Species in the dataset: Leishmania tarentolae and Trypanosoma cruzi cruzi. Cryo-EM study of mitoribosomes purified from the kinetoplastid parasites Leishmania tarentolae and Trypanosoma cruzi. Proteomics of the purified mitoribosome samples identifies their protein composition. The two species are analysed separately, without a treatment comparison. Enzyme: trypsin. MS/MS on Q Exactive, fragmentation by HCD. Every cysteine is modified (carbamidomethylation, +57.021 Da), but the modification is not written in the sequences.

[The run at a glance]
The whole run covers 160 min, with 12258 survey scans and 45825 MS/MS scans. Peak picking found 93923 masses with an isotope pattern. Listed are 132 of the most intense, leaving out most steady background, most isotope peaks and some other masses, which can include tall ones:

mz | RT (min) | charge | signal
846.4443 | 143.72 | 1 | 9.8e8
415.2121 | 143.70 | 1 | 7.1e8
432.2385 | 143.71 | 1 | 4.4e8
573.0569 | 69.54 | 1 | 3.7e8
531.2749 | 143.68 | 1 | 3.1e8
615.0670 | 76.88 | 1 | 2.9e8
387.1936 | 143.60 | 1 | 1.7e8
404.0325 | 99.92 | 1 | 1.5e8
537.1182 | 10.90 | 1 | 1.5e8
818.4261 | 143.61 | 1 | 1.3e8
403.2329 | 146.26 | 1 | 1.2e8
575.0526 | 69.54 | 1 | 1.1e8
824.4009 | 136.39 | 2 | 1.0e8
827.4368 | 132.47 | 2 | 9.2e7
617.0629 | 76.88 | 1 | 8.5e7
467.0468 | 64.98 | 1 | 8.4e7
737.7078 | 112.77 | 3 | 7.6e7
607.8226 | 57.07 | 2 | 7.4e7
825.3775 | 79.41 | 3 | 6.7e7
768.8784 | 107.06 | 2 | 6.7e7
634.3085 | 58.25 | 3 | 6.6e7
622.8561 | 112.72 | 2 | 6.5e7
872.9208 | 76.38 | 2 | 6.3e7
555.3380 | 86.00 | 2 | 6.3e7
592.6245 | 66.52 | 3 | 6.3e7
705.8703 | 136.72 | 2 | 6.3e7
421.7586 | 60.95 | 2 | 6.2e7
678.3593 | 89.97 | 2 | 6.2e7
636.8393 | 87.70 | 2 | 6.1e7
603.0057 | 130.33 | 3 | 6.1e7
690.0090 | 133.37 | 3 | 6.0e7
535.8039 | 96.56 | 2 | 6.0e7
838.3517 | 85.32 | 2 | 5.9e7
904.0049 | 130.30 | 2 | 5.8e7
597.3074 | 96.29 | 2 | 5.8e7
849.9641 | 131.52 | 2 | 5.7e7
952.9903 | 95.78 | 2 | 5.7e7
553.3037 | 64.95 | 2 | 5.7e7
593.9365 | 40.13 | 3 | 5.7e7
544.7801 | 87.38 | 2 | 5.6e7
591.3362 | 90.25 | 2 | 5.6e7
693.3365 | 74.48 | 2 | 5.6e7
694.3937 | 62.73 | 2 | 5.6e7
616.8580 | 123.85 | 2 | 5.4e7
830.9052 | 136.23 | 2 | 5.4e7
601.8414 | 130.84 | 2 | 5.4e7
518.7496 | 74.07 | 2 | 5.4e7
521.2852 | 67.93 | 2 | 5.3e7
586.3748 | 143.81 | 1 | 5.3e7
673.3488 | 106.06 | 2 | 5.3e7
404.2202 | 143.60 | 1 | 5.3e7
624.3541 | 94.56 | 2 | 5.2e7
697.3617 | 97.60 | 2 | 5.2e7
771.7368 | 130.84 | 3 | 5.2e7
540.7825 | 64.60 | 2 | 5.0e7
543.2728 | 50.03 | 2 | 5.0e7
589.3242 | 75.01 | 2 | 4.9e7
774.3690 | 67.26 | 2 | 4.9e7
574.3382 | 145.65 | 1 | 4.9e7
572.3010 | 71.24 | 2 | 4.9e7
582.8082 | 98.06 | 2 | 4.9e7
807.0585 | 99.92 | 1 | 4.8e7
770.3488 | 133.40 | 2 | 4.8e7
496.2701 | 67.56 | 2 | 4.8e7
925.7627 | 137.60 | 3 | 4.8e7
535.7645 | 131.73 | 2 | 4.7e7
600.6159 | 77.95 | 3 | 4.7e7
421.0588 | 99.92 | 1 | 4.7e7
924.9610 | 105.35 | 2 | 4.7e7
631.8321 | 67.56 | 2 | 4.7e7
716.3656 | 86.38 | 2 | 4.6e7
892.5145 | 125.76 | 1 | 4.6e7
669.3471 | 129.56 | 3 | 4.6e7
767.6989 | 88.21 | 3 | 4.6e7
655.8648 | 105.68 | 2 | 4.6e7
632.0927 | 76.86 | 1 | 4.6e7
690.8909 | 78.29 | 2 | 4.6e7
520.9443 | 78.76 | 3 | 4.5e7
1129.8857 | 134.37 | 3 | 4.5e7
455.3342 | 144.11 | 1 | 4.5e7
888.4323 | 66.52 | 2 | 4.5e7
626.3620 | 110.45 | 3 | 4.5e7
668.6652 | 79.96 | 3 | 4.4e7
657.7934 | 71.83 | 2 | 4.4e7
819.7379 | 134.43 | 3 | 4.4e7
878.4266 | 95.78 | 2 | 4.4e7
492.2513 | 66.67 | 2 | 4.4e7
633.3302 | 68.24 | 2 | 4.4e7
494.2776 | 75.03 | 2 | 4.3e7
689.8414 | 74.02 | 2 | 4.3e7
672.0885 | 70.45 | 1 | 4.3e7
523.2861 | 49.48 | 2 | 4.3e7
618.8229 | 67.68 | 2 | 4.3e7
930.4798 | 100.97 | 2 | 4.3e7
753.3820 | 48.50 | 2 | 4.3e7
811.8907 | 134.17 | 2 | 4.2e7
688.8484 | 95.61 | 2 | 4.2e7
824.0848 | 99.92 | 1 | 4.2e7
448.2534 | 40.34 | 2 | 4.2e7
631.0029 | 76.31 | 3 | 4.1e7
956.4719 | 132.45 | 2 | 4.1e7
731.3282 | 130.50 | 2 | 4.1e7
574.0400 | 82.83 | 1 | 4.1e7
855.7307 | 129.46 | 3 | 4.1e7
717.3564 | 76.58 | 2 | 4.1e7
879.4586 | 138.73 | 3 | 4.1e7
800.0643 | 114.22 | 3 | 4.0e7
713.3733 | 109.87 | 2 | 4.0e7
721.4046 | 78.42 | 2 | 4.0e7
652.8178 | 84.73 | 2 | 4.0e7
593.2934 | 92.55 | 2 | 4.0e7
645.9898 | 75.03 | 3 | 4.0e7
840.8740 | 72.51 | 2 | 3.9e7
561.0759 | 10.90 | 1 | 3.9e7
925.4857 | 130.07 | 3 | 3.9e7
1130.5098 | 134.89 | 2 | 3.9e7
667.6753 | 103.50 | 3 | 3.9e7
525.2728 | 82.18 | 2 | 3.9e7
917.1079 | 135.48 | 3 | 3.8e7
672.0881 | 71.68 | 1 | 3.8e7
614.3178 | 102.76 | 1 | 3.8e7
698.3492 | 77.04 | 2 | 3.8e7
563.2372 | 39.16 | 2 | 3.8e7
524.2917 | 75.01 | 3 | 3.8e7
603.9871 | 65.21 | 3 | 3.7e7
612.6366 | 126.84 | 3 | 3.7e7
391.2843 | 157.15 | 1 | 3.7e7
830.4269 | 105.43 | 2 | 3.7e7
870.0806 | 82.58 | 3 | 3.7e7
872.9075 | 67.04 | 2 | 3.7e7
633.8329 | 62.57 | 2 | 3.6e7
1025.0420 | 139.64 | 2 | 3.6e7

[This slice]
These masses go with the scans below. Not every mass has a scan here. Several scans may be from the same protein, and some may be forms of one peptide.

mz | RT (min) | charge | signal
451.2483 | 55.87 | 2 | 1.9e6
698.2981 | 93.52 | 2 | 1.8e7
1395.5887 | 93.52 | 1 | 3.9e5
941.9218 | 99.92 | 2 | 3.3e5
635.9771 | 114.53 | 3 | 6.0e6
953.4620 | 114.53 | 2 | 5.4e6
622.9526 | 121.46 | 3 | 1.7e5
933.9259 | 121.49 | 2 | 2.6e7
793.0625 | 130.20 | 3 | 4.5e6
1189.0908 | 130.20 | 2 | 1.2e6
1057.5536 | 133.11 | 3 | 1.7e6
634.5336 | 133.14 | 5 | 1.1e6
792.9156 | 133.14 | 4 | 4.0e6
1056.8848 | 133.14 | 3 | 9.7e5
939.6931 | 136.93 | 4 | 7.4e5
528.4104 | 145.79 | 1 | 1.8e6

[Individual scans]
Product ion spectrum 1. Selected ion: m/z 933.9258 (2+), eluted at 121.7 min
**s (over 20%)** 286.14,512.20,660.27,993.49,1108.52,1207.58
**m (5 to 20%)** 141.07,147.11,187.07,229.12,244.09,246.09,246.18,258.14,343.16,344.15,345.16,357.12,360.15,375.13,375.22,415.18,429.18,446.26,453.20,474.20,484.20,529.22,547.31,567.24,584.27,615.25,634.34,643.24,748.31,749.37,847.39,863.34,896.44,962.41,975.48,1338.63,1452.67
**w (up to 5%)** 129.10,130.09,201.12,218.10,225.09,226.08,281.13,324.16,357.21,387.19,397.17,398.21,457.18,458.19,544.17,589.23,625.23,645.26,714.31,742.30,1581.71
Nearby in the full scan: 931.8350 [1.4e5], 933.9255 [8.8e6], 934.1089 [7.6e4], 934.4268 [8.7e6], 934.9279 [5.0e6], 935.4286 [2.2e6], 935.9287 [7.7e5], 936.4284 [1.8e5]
Hits:
1. ADVENMVDPFDSTAEVK: confident
From: Uncharacterized protein (LtaPh_2706400, A0A640KK59)
Peak identities:
147.11  y1+
246.18  y2+
375.22  y3+
446.26  y4+
547.31  y5+
634.34  y6+
749.37  y7+
896.44  y8+
993.49  y9+
1108.52  y10+
1207.58  y11+
1338.63  y12+
1452.67  y13+
1581.71  y14+
187.07  b2+
286.14  b3+
415.18  b4+
529.22  b5+
660.27  b6+
129.10  y1-H2O+
130.09  y1-NH3+
357.21  y3-H2O+
975.48  y9-H2O+
397.17  b4-H2O+
512.20  b5-NH3+
643.24  b6-NH3+
742.30  b7-NH3+
258.14  a3+
387.19  a4+
201.12  internal VE-CO
218.10  internal NM-CO
226.08  internal EN-H2O
229.12  internal VE
244.09  internal EN
246.09  internal NM
343.16  internal VEN
344.15  internal DVE
345.16  internal NMV
357.12  internal ENM-H2O
360.15  internal DPF
375.13  internal ENM
458.19  internal DVEN
474.20  internal VENM

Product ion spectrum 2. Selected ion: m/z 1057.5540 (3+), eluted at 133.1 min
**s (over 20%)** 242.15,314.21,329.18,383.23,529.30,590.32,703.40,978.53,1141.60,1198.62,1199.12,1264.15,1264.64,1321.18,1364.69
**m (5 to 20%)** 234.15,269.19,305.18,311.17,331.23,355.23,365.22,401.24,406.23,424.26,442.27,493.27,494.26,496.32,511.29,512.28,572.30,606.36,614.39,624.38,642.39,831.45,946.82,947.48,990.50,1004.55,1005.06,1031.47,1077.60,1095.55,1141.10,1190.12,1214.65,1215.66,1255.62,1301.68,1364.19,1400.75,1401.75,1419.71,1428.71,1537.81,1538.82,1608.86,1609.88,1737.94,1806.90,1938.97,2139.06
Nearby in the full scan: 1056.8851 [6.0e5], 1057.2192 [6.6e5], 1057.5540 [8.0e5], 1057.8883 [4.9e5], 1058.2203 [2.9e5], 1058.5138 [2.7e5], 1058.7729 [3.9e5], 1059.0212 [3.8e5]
Hits:
1. SLLQSLMN(+0.98)GTDSAIKAHVSHVFQLPSTASK via the M+2 peak: fairly confident
From: Uncharacterized protein (LtaPh_2706400, A0A640KK59)
Peak identities:
234.15  y2+
305.18  y3+
406.23  y4+
590.32  y6+
703.40  y7+
831.45  y8+
978.53  y9+
1077.60  y10+
1214.65  y11+
1301.68  y12+
1400.75  y13+
1537.81  y14+
1608.86  y15+
1004.55  y19++
1141.10  y22++
1198.62  y23++
1264.15  y24++
1364.19  y26++
314.21  b3+
442.27  b4+
529.30  b5+
642.39  b6+
572.30  y6-H2O+
1190.12  y23-NH3++
1255.62  y24-NH3++
1419.71  y27-NH3++
424.26  b4-H2O+
511.29  b5-H2O+
512.28  b5-NH3+
624.38  b6-H2O+
614.39  a6+
242.15  internal LQ
311.17  internal LQS-H2O
329.18  internal LQS
355.23  internal LLQ
1005.06  y19++ isotope
1141.60  y22++ isotope
1199.12  y23++ isotope
1215.66  y11+ isotope
1264.64  y24++ isotope
1364.69  y26++ isotope
1401.75  y13+ isotope
1538.82  y14+ isotope

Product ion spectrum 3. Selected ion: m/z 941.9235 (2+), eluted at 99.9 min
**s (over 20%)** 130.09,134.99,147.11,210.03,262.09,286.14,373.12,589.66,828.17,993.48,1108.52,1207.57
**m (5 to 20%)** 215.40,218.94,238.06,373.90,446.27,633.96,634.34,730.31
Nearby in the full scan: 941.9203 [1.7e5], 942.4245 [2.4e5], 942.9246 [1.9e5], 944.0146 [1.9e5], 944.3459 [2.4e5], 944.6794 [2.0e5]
Relative to scan 1, the neutral mass is about 16.00 Da heavier. Recurring here: scan 1's b3+, y1+, y4+, y6+, y9+, y10+ and y11+.
Hits:
1. ADVENM(+15.99)VDPFDSTAEVK: fairly confident
From: Uncharacterized protein (LtaPh_2706400, A0A640KK59)
Peak identities:
147.11  y1+
446.27  y4+
634.34  y6+
993.48  y9+
1108.52  y10+
1207.57  y11+
286.14  b3+
130.09  y1-NH3+
262.09  internal NM(+15.99)

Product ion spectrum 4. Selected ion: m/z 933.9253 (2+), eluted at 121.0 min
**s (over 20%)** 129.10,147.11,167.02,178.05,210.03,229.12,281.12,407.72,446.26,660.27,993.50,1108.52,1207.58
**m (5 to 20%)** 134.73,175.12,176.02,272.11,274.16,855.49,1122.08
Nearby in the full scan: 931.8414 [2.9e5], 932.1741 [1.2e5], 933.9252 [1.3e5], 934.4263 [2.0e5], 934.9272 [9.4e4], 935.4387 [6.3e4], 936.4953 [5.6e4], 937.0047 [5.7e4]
The same precursor as scan 1. The peaks in common include that scan's b6+, y1+, y4+, y9+, y10+ and y11+.
Hits:
1. ADVENMVDPFDSTAEVK: fairly confident
From: Uncharacterized protein (LtaPh_2706400, A0A640KK59)
Peak identities:
147.11  y1+
446.26  y4+
993.50  y9+
1108.52  y10+
1207.58  y11+
660.27  b6+
129.10  y1-H2O+
229.12  internal VE

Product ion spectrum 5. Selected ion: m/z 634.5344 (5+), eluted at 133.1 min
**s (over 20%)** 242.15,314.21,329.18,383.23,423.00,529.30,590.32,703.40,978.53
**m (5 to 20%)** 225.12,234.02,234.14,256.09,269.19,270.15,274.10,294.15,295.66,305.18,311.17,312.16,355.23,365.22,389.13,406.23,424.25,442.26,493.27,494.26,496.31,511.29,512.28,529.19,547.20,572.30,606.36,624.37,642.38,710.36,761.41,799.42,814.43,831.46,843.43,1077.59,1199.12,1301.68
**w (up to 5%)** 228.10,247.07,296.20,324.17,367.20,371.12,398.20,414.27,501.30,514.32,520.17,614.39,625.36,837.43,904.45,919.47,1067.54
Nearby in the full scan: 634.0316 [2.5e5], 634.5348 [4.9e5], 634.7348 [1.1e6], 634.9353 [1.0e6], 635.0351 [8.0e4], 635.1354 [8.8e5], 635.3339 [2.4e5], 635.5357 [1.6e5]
Hits:
1. SLLQSLMN(+0.98)GTDSAIKAHVSHVFQLPSTASK: fairly confident
2. SLLQSLMNGTDSAIKAHVSHVFQLPSTASK via the M+1 peak: doubtful
From: Uncharacterized protein (LtaPh_2706400, A0A640KK59)
Peak identities for the first candidate:
234.14  y2+
305.18  y3+
406.23  y4+
493.27  y5+
590.32  y6+
295.66  y6++
703.40  y7+
831.46  y8+
978.53  y9+
1077.59  y10+
1301.68  y12+
799.42  y23+++
314.21  b3+
442.26  b4+
529.30  b5+
642.38  b6+
572.30  y6-H2O+
814.43  y8-NH3+
296.20  b3-H2O+
424.25  b4-H2O+
511.29  b5-H2O+
624.37  b6-H2O+
625.36  b6-NH3+
414.27  a4+
614.39  a6+
242.15  internal LQ
247.07  internal MN(+0.98)
256.09  internal N(+0.98)GT-H2O
274.10  internal N(+0.98)GT
311.17  internal LQS-H2O
324.17  internal HVS
329.18  internal LQS
355.23  internal LLQ
389.13  internal N(+0.98)GTD

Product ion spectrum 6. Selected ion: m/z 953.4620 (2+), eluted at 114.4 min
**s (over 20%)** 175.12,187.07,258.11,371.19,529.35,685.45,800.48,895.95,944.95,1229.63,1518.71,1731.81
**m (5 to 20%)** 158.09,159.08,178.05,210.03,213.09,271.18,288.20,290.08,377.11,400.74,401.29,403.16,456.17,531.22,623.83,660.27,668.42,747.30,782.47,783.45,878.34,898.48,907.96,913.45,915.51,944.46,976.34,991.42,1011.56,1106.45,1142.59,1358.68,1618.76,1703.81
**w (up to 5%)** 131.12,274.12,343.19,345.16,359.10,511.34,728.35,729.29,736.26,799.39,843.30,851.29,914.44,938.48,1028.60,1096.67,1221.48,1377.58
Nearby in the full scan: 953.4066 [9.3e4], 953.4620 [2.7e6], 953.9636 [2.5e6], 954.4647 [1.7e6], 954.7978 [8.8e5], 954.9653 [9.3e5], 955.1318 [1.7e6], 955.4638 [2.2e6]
Hits:
1. DAALCESMLDDRQLLR: confident
From: Uncharacterized protein (LtaPh_2706400, A0A640KK59)
Peak identities:
175.12  y1+
288.20  y2+
401.29  y3+
529.35  y4+
685.45  y5+
800.48  y6+
915.51  y7+
623.83  y10++
895.95  y15++
187.07  b2+
258.11  b3+
371.19  b4+
531.22  b5+
660.27  b6+
747.30  b7+
878.34  b8+
991.42  b9+
1106.45  b10+
1221.48  b11+
1377.58  b12+
1731.81  b15+
158.09  y1-NH3+
271.18  y2-NH3+
511.34  y4-H2O+
668.42  y5-NH3+
782.47  y6-H2O+
783.45  y6-NH3+
898.48  y7-NH3+
1011.56  y8-NH3+
1142.59  y9-NH3+
1229.63  y10-NH3+
1358.68  y11-NH3+
1518.71  y12-NH3+
729.29  b7-H2O+
159.08  a2+
1703.81  a15+
944.46  precursor-H2O++
944.95  precursor-NH3++
274.12  internal LC
290.08  internal CE
345.16  internal ALC
359.10  internal CES-H2O
377.11  internal CES
403.16  internal LCE

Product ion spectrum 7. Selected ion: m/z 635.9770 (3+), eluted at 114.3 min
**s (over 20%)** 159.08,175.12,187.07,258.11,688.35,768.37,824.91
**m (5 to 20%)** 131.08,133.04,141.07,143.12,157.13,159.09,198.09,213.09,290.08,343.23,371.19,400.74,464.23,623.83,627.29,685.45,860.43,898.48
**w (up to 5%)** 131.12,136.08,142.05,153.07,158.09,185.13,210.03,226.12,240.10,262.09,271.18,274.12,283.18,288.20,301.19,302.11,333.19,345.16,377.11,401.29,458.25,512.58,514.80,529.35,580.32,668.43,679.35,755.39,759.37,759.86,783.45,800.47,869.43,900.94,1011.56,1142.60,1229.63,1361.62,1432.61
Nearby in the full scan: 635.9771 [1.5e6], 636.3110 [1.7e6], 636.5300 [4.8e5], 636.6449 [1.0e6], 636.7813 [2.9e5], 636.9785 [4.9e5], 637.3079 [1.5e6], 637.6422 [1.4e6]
Same neutral mass as scan 6, at another charge and at about the same time. The peaks in common include that scan's b4+, y1+, y2+, y3+, y4+, y5+, y6+ and y10++.
Hits:
1. DAALCESMLDDRQLLR: confident
From: Uncharacterized protein (LtaPh_2706400, A0A640KK59)
Peak identities:
175.12  y1+
288.20  y2+
401.29  y3+
529.35  y4+
685.45  y5+
343.23  y5++
800.47  y6+
400.74  y6++
458.25  y7++
514.80  y8++
580.32  y9++
623.83  y10++
688.35  y11++
768.37  y12++
824.91  y13++
860.43  y14++
187.07  b2+
258.11  b3+
371.19  b4+
158.09  y1-NH3+
271.18  y2-NH3+
783.45  y6-NH3+
898.48  y7-NH3+
1011.56  y8-NH3+
1142.60  y9-NH3+
1229.63  y10-NH3+
679.35  y11-H2O++
759.37  y12-H2O++
240.10  b3-H2O+
159.08  a2+
157.13  internal AL-CO
185.13  internal AL
262.09  internal CE-CO
274.12  internal LC
290.08  internal CE
345.16  internal ALC
377.11  internal CES
133.04  imm. C(cam)

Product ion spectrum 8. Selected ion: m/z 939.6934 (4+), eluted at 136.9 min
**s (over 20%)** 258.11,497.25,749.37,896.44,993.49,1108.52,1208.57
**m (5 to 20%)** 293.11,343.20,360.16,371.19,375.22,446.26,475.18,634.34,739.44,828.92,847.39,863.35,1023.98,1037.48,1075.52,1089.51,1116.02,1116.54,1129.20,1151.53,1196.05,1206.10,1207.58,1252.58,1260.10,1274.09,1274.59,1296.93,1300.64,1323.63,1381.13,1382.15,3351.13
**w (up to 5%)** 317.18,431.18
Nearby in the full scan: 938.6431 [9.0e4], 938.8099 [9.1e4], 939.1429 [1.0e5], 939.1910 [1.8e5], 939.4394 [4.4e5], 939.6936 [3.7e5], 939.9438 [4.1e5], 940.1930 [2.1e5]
Hits:
1. DAALCESMLDDRQLLRADVENMVDPFDSTAEVK via the M+2 peak: fairly confident
From: Uncharacterized protein (LtaPh_2706400, A0A640KK59)
Peak identities:
375.22  y3+
446.26  y4+
634.34  y6+
749.37  y7+
896.44  y8+
993.49  y9+
497.25  y9++
1108.52  y10+
1207.58  y11+
1382.15  y24++
258.11  b3+
371.19  b4+
1037.48  b18++
1151.53  b20++
1208.57  b21++
1274.09  b22++
1323.63  b23++
1381.13  b24++
1116.54  y20-NH3++
343.20  a4+
360.16  internal MLD
475.18  internal DPFD
1274.59  b22++ isotope

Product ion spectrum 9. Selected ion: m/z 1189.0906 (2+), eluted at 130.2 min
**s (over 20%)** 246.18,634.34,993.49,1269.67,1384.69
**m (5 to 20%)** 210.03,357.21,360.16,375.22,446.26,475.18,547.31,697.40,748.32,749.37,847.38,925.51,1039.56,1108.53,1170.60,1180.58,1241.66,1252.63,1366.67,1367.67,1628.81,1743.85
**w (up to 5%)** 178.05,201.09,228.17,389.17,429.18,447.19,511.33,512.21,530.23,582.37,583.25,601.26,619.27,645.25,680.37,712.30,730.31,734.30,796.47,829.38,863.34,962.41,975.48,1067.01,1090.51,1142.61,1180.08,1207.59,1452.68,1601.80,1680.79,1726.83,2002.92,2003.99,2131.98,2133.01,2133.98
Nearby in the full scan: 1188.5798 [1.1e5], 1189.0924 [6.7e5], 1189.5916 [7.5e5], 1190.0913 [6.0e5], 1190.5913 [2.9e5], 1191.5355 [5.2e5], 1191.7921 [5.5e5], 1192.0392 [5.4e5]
Compared with scan 1, the neutral mass is about 510.33 Da heavier. Recurring here: that scan's y4+, y5+, y6+, y7+, y9+, y10+, y11+ and y13+. Moved by the same mass: that scan's b2+ to 697.40 (b6+ here), b3+ to 796.47 (b7+ here), b4+ to 925.51 (b8+ here), b5+ to 1039.56 (b9+ here), b6+ to 1170.60 (b10+ here).
Hits:
1. QLLRADVENMVDPFDSTAEVK: confident
From: Uncharacterized protein (LtaPh_2706400, A0A640KK59)
Peak identities:
246.18  y2+
375.22  y3+
446.26  y4+
547.31  y5+
634.34  y6+
749.37  y7+
993.49  y9+
1108.53  y10+
1207.59  y11+
1452.68  y13+
1680.79  y15+
511.33  b4+
582.37  b5+
697.40  b6+
796.47  b7+
925.51  b8+
1039.56  b9+
1170.60  b10+
1269.67  b11+
1384.69  b12+
1628.81  b14+
1743.85  b15+
2131.98  b19+
228.17  y2-H2O+
357.21  y3-H2O+
975.48  y9-H2O+
1090.51  y10-H2O+
680.37  b6-NH3+
1252.63  b11-NH3+
1366.67  b12-H2O+
1367.67  b12-NH3+
1726.83  b15-NH3+
1142.61  a10+
1241.66  a11+
1180.08  precursor-H2O++
1180.58  precursor-NH3++
201.09  internal AE
360.16  internal DPF
389.17  internal STAE
447.19  internal PFDS
475.18  internal DPFD
619.27  internal PFDSTA

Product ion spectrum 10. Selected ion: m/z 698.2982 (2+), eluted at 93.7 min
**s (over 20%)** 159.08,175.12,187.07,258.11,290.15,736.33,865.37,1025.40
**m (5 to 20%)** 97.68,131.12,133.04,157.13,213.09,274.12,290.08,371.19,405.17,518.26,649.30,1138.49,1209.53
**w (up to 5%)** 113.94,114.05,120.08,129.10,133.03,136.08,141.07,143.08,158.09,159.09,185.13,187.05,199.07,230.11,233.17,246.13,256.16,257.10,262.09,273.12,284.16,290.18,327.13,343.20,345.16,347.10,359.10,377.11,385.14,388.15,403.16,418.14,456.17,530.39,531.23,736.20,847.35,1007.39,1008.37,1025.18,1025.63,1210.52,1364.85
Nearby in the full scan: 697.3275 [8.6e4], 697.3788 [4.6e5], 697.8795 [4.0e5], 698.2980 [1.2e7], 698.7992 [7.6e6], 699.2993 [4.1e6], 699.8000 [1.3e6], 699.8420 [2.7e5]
Against scan 7, the neutral mass is about 510.33 Da lighter. The peaks in common include scan 7's b2+, b3+, b4+ and y1+. Moved by the same mass: that scan's y6+ to 290.15 (y2+ here).
Hits:
1. DAALCESMLDDR: confident
From: Uncharacterized protein (LtaPh_2706400, A0A640KK59)
Peak identities:
175.12  y1+
290.15  y2+
405.17  y3+
518.26  y4+
649.30  y5+
736.33  y6+
865.37  y7+
1025.40  y8+
1138.49  y9+
1209.53  y10+
187.07  b2+
258.11  b3+
371.19  b4+
531.23  b5+
158.09  y1-NH3+
273.12  y2-NH3+
388.15  y3-NH3+
847.35  y7-H2O+
1007.39  y8-H2O+
1008.37  y8-NH3+
159.08  a2+
230.11  a3+
343.20  a4+
143.08  internal AA
157.13  internal AL-CO
185.13  internal AL
246.13  internal LC-CO
256.16  internal AAL
262.09  internal CE-CO
274.12  internal LC
290.08  internal CE
345.16  internal ALC
359.10  internal CES-H2O
377.11  internal CES
403.16  internal LCE
133.04  imm. C(cam)

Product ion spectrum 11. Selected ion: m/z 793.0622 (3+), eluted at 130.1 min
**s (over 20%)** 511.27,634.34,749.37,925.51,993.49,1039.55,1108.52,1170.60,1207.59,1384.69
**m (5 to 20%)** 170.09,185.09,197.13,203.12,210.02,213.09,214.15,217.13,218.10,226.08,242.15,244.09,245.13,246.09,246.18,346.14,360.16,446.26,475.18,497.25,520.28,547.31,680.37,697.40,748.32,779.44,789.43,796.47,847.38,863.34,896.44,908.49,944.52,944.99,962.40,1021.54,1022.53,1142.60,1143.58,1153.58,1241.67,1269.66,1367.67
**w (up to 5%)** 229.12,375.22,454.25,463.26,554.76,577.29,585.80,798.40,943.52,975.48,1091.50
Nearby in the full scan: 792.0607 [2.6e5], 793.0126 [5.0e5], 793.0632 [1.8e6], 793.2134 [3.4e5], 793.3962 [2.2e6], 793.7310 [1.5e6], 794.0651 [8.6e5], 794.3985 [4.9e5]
Same neutral mass as scan 9, in a different charge state and at about the same time. Shared peaks include scan 9's y3+, y4+, y5+, y6+, y7+, y9+, y10+ and y11+.
Hits:
1. QLLRADVENMVDPFDSTAEVK: confident
From: Uncharacterized protein (LtaPh_2706400, A0A640KK59)
Peak identities:
246.18  y2+
375.22  y3+
446.26  y4+
547.31  y5+
634.34  y6+
749.37  y7+
896.44  y8+
993.49  y9+
497.25  y9++
1108.52  y10+
554.76  y10++
1207.59  y11+
242.15  b2+
697.40  b6+
796.47  b7+
925.51  b8+
463.26  b8++
1039.55  b9+
520.28  b9++
1170.60  b10+
585.80  b10++
1269.66  b11+
1384.69  b12+
975.48  y9-H2O+
680.37  b6-NH3+
779.44  b7-NH3+
908.49  b8-NH3+
454.25  b8-H2O++
1021.54  b9-H2O+
1022.53  b9-NH3+
511.27  b9-H2O++
1153.58  b10-NH3+
577.29  b10-NH3++
1367.67  b12-NH3+
214.15  a2+
1142.60  a10+
1241.67  a11+
185.09  internal DP-CO
213.09  internal DP
217.13  internal PF-CO
218.10  internal NM-CO
226.08  internal EN-H2O
229.12  internal VE
244.09  internal EN
245.13  internal PF
246.09  internal NM
346.14  internal MVD
360.16  internal DPF
475.18  internal DPFD

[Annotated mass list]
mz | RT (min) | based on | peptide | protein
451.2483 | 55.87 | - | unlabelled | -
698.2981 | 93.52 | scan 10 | DAALCESMLDDR | Uncharacterized protein (A0A640KK59)
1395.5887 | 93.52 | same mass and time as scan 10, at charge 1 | DAALCESMLDDR | Uncharacterized protein (A0A640KK59)
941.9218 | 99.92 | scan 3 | ADVENM(+15.99)VDPFDSTAEVK | Uncharacterized protein (A0A640KK59)
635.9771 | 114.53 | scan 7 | DAALCESMLDDRQLLR | Uncharacterized protein (A0A640KK59)
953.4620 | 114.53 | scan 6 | DAALCESMLDDRQLLR | Uncharacterized protein (A0A640KK59)
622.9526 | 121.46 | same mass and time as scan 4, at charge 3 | ADVENMVDPFDSTAEVK | Uncharacterized protein (A0A640KK59)
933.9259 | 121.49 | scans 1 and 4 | ADVENMVDPFDSTAEVK | Uncharacterized protein (A0A640KK59)
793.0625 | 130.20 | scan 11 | QLLRADVENMVDPFDSTAEVK | Uncharacterized protein (A0A640KK59)
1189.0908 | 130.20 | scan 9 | QLLRADVENMVDPFDSTAEVK | Uncharacterized protein (A0A640KK59)
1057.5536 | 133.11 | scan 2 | SLLQSLMN(+0.98)GTDSAIKAHVSHVFQLPSTASK via the M+2 peak | Uncharacterized protein (A0A640KK59)
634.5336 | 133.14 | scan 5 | SLLQSLMN(+0.98)GTDSAIKAHVSHVFQLPSTASK | Uncharacterized protein (A0A640KK59)
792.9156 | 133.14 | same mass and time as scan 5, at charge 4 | SLLQSLMN(+0.98)GTDSAIKAHVSHVFQLPSTASK | Uncharacterized protein (A0A640KK59)
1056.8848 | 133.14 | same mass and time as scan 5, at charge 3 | SLLQSLMN(+0.98)GTDSAIKAHVSHVFQLPSTASK | Uncharacterized protein (A0A640KK59)
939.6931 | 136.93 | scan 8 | DAALCESMLDDRQLLRADVENMVDPFDSTAEVK via the M+2 peak | Uncharacterized protein (A0A640KK59)
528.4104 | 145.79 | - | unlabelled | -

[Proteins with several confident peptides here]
- Scans 1, 2, 3, 4, 5, 6, 7, 8, 9, 10 and 11: 6 peptides of Uncharacterized protein (LtaPh_2706400, A0A640KK59). These scans cover residues 414-476 of its 891 residues.